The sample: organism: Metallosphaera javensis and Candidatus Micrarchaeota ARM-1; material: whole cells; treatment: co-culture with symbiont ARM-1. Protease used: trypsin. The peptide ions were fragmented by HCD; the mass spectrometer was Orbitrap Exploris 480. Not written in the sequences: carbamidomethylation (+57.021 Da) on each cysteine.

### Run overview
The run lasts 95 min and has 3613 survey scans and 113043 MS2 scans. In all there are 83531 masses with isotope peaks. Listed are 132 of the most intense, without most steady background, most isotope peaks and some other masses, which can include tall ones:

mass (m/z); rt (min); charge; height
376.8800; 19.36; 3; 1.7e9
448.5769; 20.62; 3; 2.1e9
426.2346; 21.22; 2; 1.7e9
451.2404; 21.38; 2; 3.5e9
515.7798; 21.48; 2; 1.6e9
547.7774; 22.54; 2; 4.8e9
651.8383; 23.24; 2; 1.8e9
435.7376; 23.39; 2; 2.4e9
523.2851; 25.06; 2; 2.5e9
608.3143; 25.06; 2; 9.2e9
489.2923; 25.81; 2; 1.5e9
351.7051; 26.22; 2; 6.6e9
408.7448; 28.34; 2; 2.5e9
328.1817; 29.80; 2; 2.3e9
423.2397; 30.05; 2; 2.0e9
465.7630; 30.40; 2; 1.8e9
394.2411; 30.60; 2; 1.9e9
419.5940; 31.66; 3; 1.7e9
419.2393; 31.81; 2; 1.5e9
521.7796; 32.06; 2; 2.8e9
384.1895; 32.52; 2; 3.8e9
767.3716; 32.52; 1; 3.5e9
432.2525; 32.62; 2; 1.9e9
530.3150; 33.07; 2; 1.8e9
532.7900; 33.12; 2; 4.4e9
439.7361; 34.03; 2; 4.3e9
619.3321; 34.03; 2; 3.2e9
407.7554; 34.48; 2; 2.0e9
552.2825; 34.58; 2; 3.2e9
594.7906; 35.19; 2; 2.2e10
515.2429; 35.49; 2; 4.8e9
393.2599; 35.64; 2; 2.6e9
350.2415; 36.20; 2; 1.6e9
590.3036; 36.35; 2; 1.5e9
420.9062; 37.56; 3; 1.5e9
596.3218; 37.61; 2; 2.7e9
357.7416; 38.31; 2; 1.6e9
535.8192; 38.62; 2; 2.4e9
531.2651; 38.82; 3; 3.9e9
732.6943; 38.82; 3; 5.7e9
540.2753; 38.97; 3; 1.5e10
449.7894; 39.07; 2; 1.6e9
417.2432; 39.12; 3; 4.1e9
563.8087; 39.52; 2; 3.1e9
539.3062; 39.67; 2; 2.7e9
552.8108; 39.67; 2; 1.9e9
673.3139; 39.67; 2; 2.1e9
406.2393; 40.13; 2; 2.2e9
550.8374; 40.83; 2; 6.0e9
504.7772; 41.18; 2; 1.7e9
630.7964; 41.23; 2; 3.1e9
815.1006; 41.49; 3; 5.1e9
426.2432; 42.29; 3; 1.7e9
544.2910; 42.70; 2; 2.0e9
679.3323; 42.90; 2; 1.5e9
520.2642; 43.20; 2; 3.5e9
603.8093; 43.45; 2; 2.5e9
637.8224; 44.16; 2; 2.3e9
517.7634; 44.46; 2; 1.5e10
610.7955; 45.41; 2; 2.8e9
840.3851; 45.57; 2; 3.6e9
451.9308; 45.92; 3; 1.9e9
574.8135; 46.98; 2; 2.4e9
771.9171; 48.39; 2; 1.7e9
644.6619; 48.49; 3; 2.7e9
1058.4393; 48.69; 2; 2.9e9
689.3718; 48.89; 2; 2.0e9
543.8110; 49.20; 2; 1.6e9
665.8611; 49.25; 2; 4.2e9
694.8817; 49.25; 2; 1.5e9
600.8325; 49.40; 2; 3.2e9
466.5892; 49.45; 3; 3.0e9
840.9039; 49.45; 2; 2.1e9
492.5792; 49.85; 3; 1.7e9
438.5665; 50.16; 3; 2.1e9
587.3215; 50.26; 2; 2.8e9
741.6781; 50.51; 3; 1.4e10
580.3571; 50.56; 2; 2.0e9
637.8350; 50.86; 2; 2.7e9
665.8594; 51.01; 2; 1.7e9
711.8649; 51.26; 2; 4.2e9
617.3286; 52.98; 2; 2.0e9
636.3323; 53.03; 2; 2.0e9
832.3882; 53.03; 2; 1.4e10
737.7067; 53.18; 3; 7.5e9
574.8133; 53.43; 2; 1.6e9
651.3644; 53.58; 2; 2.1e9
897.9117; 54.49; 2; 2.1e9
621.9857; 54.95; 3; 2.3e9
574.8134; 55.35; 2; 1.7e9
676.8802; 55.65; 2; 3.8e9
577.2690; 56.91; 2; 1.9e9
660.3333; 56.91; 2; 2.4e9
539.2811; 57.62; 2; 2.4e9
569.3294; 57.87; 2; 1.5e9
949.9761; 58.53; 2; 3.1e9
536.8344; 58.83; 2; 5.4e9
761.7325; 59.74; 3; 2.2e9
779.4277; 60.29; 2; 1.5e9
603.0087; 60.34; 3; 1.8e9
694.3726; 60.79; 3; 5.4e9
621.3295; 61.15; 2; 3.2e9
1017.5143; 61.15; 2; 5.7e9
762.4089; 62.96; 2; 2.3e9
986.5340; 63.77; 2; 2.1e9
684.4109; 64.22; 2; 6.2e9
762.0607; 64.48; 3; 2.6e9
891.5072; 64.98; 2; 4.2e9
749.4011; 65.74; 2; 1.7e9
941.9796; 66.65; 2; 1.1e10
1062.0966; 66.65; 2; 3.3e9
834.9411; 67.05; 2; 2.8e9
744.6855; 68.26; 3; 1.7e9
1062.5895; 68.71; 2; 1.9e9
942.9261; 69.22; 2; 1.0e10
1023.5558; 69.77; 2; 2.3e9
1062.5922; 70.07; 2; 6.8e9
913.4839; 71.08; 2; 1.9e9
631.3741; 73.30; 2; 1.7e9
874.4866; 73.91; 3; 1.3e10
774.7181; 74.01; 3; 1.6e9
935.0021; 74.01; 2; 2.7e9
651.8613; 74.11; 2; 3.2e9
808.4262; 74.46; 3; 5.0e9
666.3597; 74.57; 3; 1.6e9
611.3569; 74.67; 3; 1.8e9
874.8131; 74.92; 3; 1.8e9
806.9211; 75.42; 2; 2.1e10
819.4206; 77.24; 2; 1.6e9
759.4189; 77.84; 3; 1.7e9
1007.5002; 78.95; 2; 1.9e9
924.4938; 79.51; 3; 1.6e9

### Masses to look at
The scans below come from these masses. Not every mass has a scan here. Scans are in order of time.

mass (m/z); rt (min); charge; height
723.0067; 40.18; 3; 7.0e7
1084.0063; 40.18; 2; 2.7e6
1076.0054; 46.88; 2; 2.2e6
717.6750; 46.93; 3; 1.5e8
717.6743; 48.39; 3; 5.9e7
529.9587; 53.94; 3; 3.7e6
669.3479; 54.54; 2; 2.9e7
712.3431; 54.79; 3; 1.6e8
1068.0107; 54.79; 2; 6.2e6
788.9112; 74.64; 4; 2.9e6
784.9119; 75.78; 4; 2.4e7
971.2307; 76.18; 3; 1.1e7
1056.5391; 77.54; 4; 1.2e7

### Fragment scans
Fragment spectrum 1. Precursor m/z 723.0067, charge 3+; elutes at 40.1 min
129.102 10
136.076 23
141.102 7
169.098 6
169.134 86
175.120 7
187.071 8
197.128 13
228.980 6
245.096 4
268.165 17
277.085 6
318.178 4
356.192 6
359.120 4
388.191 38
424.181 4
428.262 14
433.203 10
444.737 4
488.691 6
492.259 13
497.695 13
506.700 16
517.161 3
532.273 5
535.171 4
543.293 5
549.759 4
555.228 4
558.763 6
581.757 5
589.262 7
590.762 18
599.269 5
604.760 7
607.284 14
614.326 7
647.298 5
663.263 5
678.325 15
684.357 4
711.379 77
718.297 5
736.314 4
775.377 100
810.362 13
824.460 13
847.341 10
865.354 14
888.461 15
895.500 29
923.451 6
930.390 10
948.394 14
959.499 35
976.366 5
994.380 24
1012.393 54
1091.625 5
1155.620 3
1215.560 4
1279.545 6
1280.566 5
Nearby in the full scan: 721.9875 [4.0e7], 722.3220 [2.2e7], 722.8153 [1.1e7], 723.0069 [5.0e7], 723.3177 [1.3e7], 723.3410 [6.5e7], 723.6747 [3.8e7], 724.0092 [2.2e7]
Assigned peaks: y1 (175.12) | y4 (492.26) | y6 (678.33) | y7 (775.38) | y7++ (388.19) | y8 (888.46) | y8++ (444.74) | y9 (959.50) | y11 (1155.62) | b2 (187.07) | b6 (736.31) | b7 (865.35) | b8 (1012.39) | b8++ (506.70) | b9++ (555.23) | b10++ (604.76) | b11 (1279.55) | y4-CH4SO (428.26) | y5-CH4SO (543.29) | y6-CH4SO (614.33) | y7-CH4SO (711.38) | y7-CH4SO++ (356.19) | y8-CH4SO (824.46) | y9-CH4SO (895.50) | y11-CH4SO (1091.63) | b5-H2O (589.26) | b6-H2O (718.30) | b7-H2O (847.34) | b7-H2O++ (424.18) | b8-CH4SO (948.39) | b8-H2O (994.38) | b8-H2O++ (497.70) | b11-CH4SO (1215.56) | int PA-CO (141.10) | int PA (169.10) | int PV-CO (169.13) | int PV (197.13) | int M[Oxidation]P (245.10) | int PVA (268.17) | int EM[Oxidation] (277.09) | int EEEM[Oxidation] (535.17) | immonium Y (136.08)
Interpretation: EGYKEEEM[Oxidation]PVALPADGM[Oxidation]IR
Match confidence: almost certain, 99%
Other possibilities: none

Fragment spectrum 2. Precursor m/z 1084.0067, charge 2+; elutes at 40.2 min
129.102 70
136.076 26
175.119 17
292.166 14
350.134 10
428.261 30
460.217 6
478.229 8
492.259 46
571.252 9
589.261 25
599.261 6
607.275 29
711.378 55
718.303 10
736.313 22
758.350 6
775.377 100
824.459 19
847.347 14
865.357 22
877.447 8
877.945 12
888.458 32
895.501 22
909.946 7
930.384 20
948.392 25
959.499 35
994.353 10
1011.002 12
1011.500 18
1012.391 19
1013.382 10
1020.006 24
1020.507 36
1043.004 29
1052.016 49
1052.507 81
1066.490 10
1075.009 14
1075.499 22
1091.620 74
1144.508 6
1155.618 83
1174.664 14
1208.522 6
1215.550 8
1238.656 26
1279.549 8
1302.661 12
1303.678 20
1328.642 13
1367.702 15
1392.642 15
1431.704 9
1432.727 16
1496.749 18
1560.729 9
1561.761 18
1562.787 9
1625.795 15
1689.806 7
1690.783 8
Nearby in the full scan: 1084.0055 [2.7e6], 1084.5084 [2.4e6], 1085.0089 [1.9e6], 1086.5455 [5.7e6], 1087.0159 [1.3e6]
The same neutral mass as scan 1, at another charge and at about the same time. The peaks in common include scan 1's b8, b11, y1, y4, y7, y8, y9 and y11.
Assigned peaks: y1 (175.12) | y4 (492.26) | y7 (775.38) | y8 (888.46) | y9 (959.50) | y11 (1155.62) | y12 (1302.66) | y13 (1431.70) | b3 (350.13) | b4 (478.23) | b5 (607.28) | b6 (736.31) | b7 (865.36) | b8 (1012.39) | b10 (1208.52) | b11 (1279.55) | b12 (1392.64) | b14 (1560.73) | y4-CH4SO (428.26) | y7-CH4SO (711.38) | y7-NH3 (758.35) | y8-CH4SO (824.46) | y9-CH4SO (895.50) | y11-CH4SO (1091.62) | y12-CH4SO (1238.66) | y13-CH4SO (1367.70) | y14-CH4SO (1496.75) | y15-CH4SO (1625.80) | b4-H2O (460.22) | b5-H2O (589.26) | b6-H2O (718.30) | b7-H2O (847.35) | b8-CH4SO (948.39) | b11-CH4SO (1215.55) | b12-CH4SO (1328.64) | precursor-H2O++ (1075.01) | precursor-NH3++ (1075.50) | int YK (292.17) | immonium Y (136.08)
Interpretation: EGYKEEEM[Oxidation]PVALPADGM[Oxidation]IR
Match confidence: almost certain, 99%
Other possibilities: none

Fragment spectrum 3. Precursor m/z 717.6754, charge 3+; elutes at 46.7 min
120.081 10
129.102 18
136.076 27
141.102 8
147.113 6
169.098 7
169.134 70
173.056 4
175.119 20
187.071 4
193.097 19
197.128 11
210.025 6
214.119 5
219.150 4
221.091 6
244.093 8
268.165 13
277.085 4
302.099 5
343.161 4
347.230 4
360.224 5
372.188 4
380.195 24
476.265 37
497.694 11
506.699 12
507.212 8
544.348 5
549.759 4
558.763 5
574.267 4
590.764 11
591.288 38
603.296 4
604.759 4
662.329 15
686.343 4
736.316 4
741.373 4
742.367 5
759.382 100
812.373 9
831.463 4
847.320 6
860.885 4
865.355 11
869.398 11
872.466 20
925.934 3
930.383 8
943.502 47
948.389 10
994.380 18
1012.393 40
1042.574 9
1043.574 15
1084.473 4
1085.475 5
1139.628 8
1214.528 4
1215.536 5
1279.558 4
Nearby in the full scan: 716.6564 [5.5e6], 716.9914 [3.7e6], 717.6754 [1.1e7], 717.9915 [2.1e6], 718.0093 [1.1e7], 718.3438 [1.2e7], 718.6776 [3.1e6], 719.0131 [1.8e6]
Relative to scan 1, this peptide measures about 15.99 Da lighter. Recurring here: scan 1's b2, b6, b7, b8, b8++, b10++, b11 and y1. Moved by the same mass, divided by the ion's charge: that scan's y4 to 476.27, y6 to 662.33, y7 to 759.38, y7++ to 380.20, y8 to 872.47.
Assigned peaks: y1 (175.12) | y4 (476.27) | y5 (591.29) | y6 (662.33) | y7 (759.38) | y7++ (380.20) | y8 (872.47) | y9 (943.50) | y10 (1042.57) | y11 (1139.63) | b2 (187.07) | b6 (736.32) | b7 (865.36) | b8 (1012.39) | b8++ (506.70) | b10++ (604.76) | b11 (1279.56) | y5-NH3 (574.27) | y7-H2O (741.37) | b8-CH4SO (948.39) | b8-H2O (994.38) | b8-H2O++ (497.69) | int PA-CO (141.10) | int PA (169.10) | int PV-CO (169.13) | int DG (173.06) | int GY-CO (193.10) | int PV (197.13) | int GY (221.09) | int ADG (244.09) | int PVA (268.17) | int EM[Oxidation] (277.09) | immonium Y (136.08)
Interpretation: EGYKEEEM[Oxidation]PVALPADGMIR
Match confidence: almost certain, 99%
Other possibilities: none

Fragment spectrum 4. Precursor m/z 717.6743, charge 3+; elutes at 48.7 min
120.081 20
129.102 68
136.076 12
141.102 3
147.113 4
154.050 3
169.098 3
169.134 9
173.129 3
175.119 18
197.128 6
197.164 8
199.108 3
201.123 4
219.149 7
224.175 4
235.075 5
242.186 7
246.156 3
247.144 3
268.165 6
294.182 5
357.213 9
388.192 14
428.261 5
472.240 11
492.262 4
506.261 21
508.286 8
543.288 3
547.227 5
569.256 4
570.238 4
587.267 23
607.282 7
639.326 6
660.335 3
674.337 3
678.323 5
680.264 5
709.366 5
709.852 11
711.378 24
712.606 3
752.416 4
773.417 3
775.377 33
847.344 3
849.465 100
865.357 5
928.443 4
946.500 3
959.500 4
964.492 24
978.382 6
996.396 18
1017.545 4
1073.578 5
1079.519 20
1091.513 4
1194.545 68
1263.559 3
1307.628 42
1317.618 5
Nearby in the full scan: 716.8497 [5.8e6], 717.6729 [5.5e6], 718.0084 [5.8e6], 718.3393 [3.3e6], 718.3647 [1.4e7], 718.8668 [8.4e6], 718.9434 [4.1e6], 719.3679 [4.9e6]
Against scan 1, this peptide measures about 16.00 Da lighter. Shared peaks include that scan's b7, y1, y4, y6, y7, y7++ and y9. Shifted by that mass, divided by the ion's charge: that scan's b8 to 996.40, b9++ to 547.23, b11 to 1263.56.
Assigned peaks: y1 (175.12) | y4 (492.26) | y6 (678.32) | y7 (775.38) | y7++ (388.19) | y9 (959.50) | b7 (865.36) | b8 (996.40) | b9++ (547.23) | b11 (1263.56) | y4-CH4SO (428.26) | y5-CH4SO (543.29) | y7-CH4SO (711.38) | b7-H2O (847.34) | b8-H2O (978.38) | immonium Y (136.08)
Interpretation: EGYKEEEMPVALPADGM[Oxidation]IR
Match confidence: almost certain, 99%
Other possibilities: none

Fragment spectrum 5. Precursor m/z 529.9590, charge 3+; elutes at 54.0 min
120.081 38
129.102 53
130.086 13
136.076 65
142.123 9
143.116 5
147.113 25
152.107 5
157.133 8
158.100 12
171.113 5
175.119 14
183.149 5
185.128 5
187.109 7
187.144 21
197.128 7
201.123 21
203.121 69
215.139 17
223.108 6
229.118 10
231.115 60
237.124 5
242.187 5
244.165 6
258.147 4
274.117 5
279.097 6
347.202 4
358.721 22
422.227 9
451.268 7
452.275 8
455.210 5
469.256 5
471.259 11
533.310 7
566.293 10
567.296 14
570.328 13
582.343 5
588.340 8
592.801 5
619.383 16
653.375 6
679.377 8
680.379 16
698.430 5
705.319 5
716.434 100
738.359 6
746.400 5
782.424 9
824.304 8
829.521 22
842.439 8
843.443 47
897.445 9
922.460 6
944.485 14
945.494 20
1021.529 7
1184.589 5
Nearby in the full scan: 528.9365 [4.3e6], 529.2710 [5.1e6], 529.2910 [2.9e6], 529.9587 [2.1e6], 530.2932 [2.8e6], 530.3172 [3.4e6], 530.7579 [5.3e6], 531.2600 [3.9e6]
Assigned peaks: y1 (147.11) | y6 (746.40) | y7 (843.44) | y7++ (422.23) | y1-H2O (129.10) | y1-NH3 (130.09) | y2-H2O (258.15) | immonium F (120.08)
Interpretation: QFELKVPDEIIEK
Match confidence: highly likely, 90%
Other possibilities: none
Further peaks fit a co-eluting peptide: YDEALFFR/2 at m/z 530.76, with y1 (175.12) | b2 (279.10) | y3 (469.26) | y4 (582.34) | y5 (653.38) | y6 (782.42) | y7 (897.45)

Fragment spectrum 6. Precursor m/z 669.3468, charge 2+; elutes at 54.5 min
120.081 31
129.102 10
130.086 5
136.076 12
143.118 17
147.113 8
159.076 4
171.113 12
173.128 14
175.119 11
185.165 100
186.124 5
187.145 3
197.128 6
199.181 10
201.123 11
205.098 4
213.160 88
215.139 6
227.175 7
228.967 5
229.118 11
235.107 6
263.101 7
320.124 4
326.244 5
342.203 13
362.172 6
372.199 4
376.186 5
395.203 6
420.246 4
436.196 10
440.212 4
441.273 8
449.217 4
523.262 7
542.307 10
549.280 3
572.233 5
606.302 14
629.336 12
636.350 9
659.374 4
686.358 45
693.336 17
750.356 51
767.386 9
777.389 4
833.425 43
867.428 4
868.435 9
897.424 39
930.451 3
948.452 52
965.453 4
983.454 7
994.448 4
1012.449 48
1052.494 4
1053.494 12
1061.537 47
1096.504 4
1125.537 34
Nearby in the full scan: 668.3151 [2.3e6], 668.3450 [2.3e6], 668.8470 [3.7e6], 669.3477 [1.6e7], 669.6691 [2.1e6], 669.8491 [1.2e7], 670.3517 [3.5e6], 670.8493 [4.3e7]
Assigned peaks: y1 (175.12) | y3 (436.20) | y4 (549.28) | y5 (606.30) | y6 (693.34) | y7 (750.36) | y8 (897.42) | y8++ (449.22) | y9 (1012.45) | y10 (1125.54) | b2 (213.16) | b3 (326.24) | b4 (441.27) | y3-CH4SO (372.20) | y5-CH4SO (542.31) | y6-CH4SO (629.34) | y7-CH4SO (686.36) | y8-CH4SO (833.43) | y8-H2O++ (440.21) | y9-CH4SO (948.45) | y9-H2O (994.45) | y10-CH4SO (1061.54) | a2 (185.17) | int GI-CO (143.12) | int GI (171.11) | int LD-CO (201.12) | int FG (205.10) | int LD (229.12) | int DF-CO (235.11) | int DF (263.10) | int DFG (320.12) | int LDF (376.19) | immonium F (120.08)
Interpretation: IVLDFGSGINM[Oxidation]R
Match confidence: almost certain, 99%
Other possibilities: none

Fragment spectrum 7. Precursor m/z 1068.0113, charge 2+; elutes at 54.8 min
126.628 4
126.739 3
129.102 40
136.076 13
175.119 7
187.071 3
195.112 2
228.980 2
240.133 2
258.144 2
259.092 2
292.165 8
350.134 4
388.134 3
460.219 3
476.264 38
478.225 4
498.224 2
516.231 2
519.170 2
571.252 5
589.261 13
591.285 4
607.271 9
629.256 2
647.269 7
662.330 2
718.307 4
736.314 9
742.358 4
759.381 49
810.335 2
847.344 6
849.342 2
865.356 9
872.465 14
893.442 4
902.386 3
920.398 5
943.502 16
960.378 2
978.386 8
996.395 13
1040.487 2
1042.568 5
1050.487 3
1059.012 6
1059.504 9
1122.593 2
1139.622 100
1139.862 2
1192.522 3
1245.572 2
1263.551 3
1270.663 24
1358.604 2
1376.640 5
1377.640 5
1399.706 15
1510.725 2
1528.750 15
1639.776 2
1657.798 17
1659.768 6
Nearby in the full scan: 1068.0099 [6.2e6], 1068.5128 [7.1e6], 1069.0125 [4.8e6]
Relative to scan 4, this peptide measures about 15.99 Da lighter. Shared peaks include that scan's b7, b8, b11 and y1. Shifted by that mass: scan 4's y4 to 476.26, y6 to 662.33, y7 to 759.38, y9 to 943.50.
Assigned peaks: y1 (175.12) | y4 (476.26) | y5 (591.29) | y6 (662.33) | y7 (759.38) | y8 (872.47) | y9 (943.50) | y10 (1042.57) | y11 (1139.62) | y12 (1270.66) | y13 (1399.71) | y14 (1528.75) | y15 (1657.80) | y16++ (893.44) | b2 (187.07) | b3 (350.13) | b4 (478.23) | b5 (607.27) | b6 (736.31) | b7 (865.36) | b8 (996.40) | b10 (1192.52) | b11 (1263.55) | b12 (1376.64) | b15 (1659.77) | y7-NH3 (742.36) | y11-NH3 (1122.59) | y14-H2O (1510.73) | y15-H2O (1639.78) | b4-H2O (460.22) | b5-H2O (589.26) | b6-H2O (718.31) | b7-H2O (847.34) | b8-H2O (978.39) | precursor-H2O++ (1059.01) | precursor-NH3++ (1059.50) | int KE-H2O (240.13) | int KE (258.14) | int EE (259.09) | int YK (292.17) | int EEE (388.13) | int KEEE (516.23) | immonium Y (136.08) | b12 isotope (1377.64)
Interpretation: EGYKEEEMPVALPADGMIR
Match confidence: almost certain, 99%
Other possibilities: none

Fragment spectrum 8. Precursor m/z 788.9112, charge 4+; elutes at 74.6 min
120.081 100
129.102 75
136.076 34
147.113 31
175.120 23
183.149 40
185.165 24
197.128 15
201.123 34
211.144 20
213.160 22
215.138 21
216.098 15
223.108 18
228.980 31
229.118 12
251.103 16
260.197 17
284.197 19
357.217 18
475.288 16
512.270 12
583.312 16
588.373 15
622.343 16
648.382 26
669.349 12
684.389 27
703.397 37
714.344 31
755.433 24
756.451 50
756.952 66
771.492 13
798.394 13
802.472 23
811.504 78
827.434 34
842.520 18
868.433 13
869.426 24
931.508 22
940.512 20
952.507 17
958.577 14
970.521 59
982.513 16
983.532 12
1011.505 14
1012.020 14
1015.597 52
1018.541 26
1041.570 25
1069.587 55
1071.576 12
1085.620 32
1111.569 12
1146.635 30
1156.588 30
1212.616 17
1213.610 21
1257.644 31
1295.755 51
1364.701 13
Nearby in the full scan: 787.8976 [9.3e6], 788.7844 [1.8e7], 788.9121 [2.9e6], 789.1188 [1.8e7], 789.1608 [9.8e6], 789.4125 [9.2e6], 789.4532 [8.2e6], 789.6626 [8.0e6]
Assigned peaks: y1 (147.11) | y2 (260.20) | y4 (475.29) | y5 (588.37) | y6 (703.40) | y7 (802.47) | y8 (931.51) | y9 (1018.54) | b3 (357.22) | b17++ (1011.51) | b19++ (1111.57) | y1-H2O (129.10) | b2-NH3 (211.14) | b12-H2O++ (669.35) | immonium Y (136.08)
Interpretation: VKEPVMTVQDLDRLYSM[Oxidation]LSEVDLSQIK
Match confidence: about even, 45%
Other possibilities: VKEPVM[Oxidation]TVQDLDRLYSMLSEVDLSQIK (about even, 45%)
These differ only in where the modification sits.

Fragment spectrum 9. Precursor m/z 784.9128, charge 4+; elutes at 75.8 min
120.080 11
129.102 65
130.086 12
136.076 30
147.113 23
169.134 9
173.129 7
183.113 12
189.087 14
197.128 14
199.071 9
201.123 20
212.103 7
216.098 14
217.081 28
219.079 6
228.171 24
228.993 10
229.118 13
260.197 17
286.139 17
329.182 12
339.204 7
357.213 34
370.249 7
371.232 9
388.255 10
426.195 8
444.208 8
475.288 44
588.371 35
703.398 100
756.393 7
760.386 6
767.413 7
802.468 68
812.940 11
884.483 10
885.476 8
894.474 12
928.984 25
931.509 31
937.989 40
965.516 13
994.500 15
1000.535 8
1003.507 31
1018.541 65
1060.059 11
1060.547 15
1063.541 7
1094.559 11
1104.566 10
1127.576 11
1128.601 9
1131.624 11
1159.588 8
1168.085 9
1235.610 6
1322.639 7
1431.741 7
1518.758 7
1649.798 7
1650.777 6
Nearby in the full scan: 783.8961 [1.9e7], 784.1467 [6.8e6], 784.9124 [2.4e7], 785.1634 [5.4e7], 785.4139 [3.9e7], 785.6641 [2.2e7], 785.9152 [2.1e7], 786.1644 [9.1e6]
Assigned peaks: y1 (147.11) | y2 (260.20) | y3 (388.26) | y4 (475.29) | y5 (588.37) | y6 (703.40) | y7 (802.47) | y8 (931.51) | y9 (1018.54) | y10 (1131.62) | b2 (228.17) | b3 (357.21) | b8 (884.48) | b10 (1127.58) | b13++ (756.39) | b14++ (812.94) | b15++ (894.47) | b16++ (937.99) | b17++ (1003.51) | b18++ (1060.06) | b20++ (1168.09) | y1-H2O (129.10) | y1-NH3 (130.09) | y3-NH3 (371.23) | y9-H2O (1000.54) | b3-H2O (339.20) | b7-H2O (767.41) | b16-H2O++ (928.98) | b17-H2O++ (994.50) | b19-H2O++ (1094.56) | int PV-CO (169.13) | int TV-CO (173.13) | int TV-H2O (183.11) | int SE-CO (189.09) | int PV (197.13) | int SE-H2O (199.07) | int TV (201.12) | int SQ (216.10) | int SE (217.08) | int SM (219.08) | int DL (229.12) | int TVQ (329.18) | int TVQD (444.21) | immonium Y (136.08)
Interpretation: VKEPVMTVQDLDRLYSMLSEVDLSQIK
Match confidence: almost certain, 99%
Other possibilities: none

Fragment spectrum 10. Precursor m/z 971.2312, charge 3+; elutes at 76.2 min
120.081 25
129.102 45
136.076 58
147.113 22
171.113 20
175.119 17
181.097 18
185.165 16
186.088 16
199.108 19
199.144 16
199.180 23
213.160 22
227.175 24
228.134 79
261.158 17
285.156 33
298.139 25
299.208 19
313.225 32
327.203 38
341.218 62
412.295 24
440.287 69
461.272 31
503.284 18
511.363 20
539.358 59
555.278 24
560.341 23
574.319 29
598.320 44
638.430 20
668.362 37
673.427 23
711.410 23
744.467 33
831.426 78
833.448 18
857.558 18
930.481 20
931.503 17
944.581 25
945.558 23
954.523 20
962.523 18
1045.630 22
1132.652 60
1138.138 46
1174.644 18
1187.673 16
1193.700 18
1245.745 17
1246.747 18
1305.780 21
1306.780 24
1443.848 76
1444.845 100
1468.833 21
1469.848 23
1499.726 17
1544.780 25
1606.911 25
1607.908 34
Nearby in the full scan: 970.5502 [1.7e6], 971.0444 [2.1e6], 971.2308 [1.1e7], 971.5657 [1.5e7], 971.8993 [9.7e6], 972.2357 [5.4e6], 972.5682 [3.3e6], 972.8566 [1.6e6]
Assigned peaks: y1 (147.11) | y4 (461.27) | y5 (560.34) | y6 (673.43) | y7 (744.47) | y8 (857.56) | y9 (944.58) | y10 (1045.63) | y11 (1132.65) | y12 (1245.75) | y14 (1443.85) | y15 (1606.91) | b3 (228.13) | b4 (341.22) | b5 (440.29) | b6 (539.36) | b7 (638.43) | b13 (1305.78) | b14 (1468.83) | y1-H2O (129.10) | a4 (313.23) | a5 (412.30) | a6 (511.36) | int PAE (298.14) | int LVN (327.20) | int PAEKE (555.28) | int PAEKEI (668.36) | immonium Y (136.08) | y12 isotope (1246.75) | b13 isotope (1306.78) | y14 isotope (1444.85) | b14 isotope (1469.85) | y15 isotope (1607.91)
Interpretation: GGLIVVVPAEKEIYPTLSTSLALVNSLK
Match confidence: almost certain, 99%
Other possibilities: none

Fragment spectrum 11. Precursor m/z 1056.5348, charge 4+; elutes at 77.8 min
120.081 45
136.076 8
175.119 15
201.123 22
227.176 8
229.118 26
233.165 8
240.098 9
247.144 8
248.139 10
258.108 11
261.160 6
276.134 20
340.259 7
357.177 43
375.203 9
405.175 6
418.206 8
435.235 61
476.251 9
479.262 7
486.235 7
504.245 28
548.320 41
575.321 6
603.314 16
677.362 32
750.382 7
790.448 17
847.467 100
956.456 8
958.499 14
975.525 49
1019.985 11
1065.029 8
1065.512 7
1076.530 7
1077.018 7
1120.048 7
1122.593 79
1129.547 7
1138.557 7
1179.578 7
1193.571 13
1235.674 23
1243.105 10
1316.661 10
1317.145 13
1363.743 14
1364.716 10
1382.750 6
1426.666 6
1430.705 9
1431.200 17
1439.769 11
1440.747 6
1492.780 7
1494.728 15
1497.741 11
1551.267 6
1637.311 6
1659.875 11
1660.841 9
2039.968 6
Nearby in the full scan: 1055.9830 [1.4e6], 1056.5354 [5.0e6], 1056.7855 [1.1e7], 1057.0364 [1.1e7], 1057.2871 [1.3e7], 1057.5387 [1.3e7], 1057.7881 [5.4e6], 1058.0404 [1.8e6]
Assigned peaks: -
Interpretation: none found

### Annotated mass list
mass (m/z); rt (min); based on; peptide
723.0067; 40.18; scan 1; EGYKEEEM[Oxidation]PVALPADGM[Oxidation]IR
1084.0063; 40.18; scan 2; EGYKEEEM[Oxidation]PVALPADGM[Oxidation]IR
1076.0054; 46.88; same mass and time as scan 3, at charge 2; EGYKEEEM[Oxidation]PVALPADGMIR
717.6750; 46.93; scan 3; EGYKEEEM[Oxidation]PVALPADGMIR
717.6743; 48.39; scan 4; EGYKEEEMPVALPADGM[Oxidation]IR
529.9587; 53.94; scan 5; QFELKVPDEIIEK
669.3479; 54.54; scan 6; IVLDFGSGINM[Oxidation]R
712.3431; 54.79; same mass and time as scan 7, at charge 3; EGYKEEEMPVALPADGMIR
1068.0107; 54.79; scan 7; EGYKEEEMPVALPADGMIR
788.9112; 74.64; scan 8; VKEPVMTVQDLDRLYSM[Oxidation]LSEVDLSQIK (site uncertain)
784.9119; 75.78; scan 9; VKEPVMTVQDLDRLYSMLSEVDLSQIK
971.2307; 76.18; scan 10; GGLIVVVPAEKEIYPTLSTSLALVNSLK
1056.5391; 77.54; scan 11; not assigned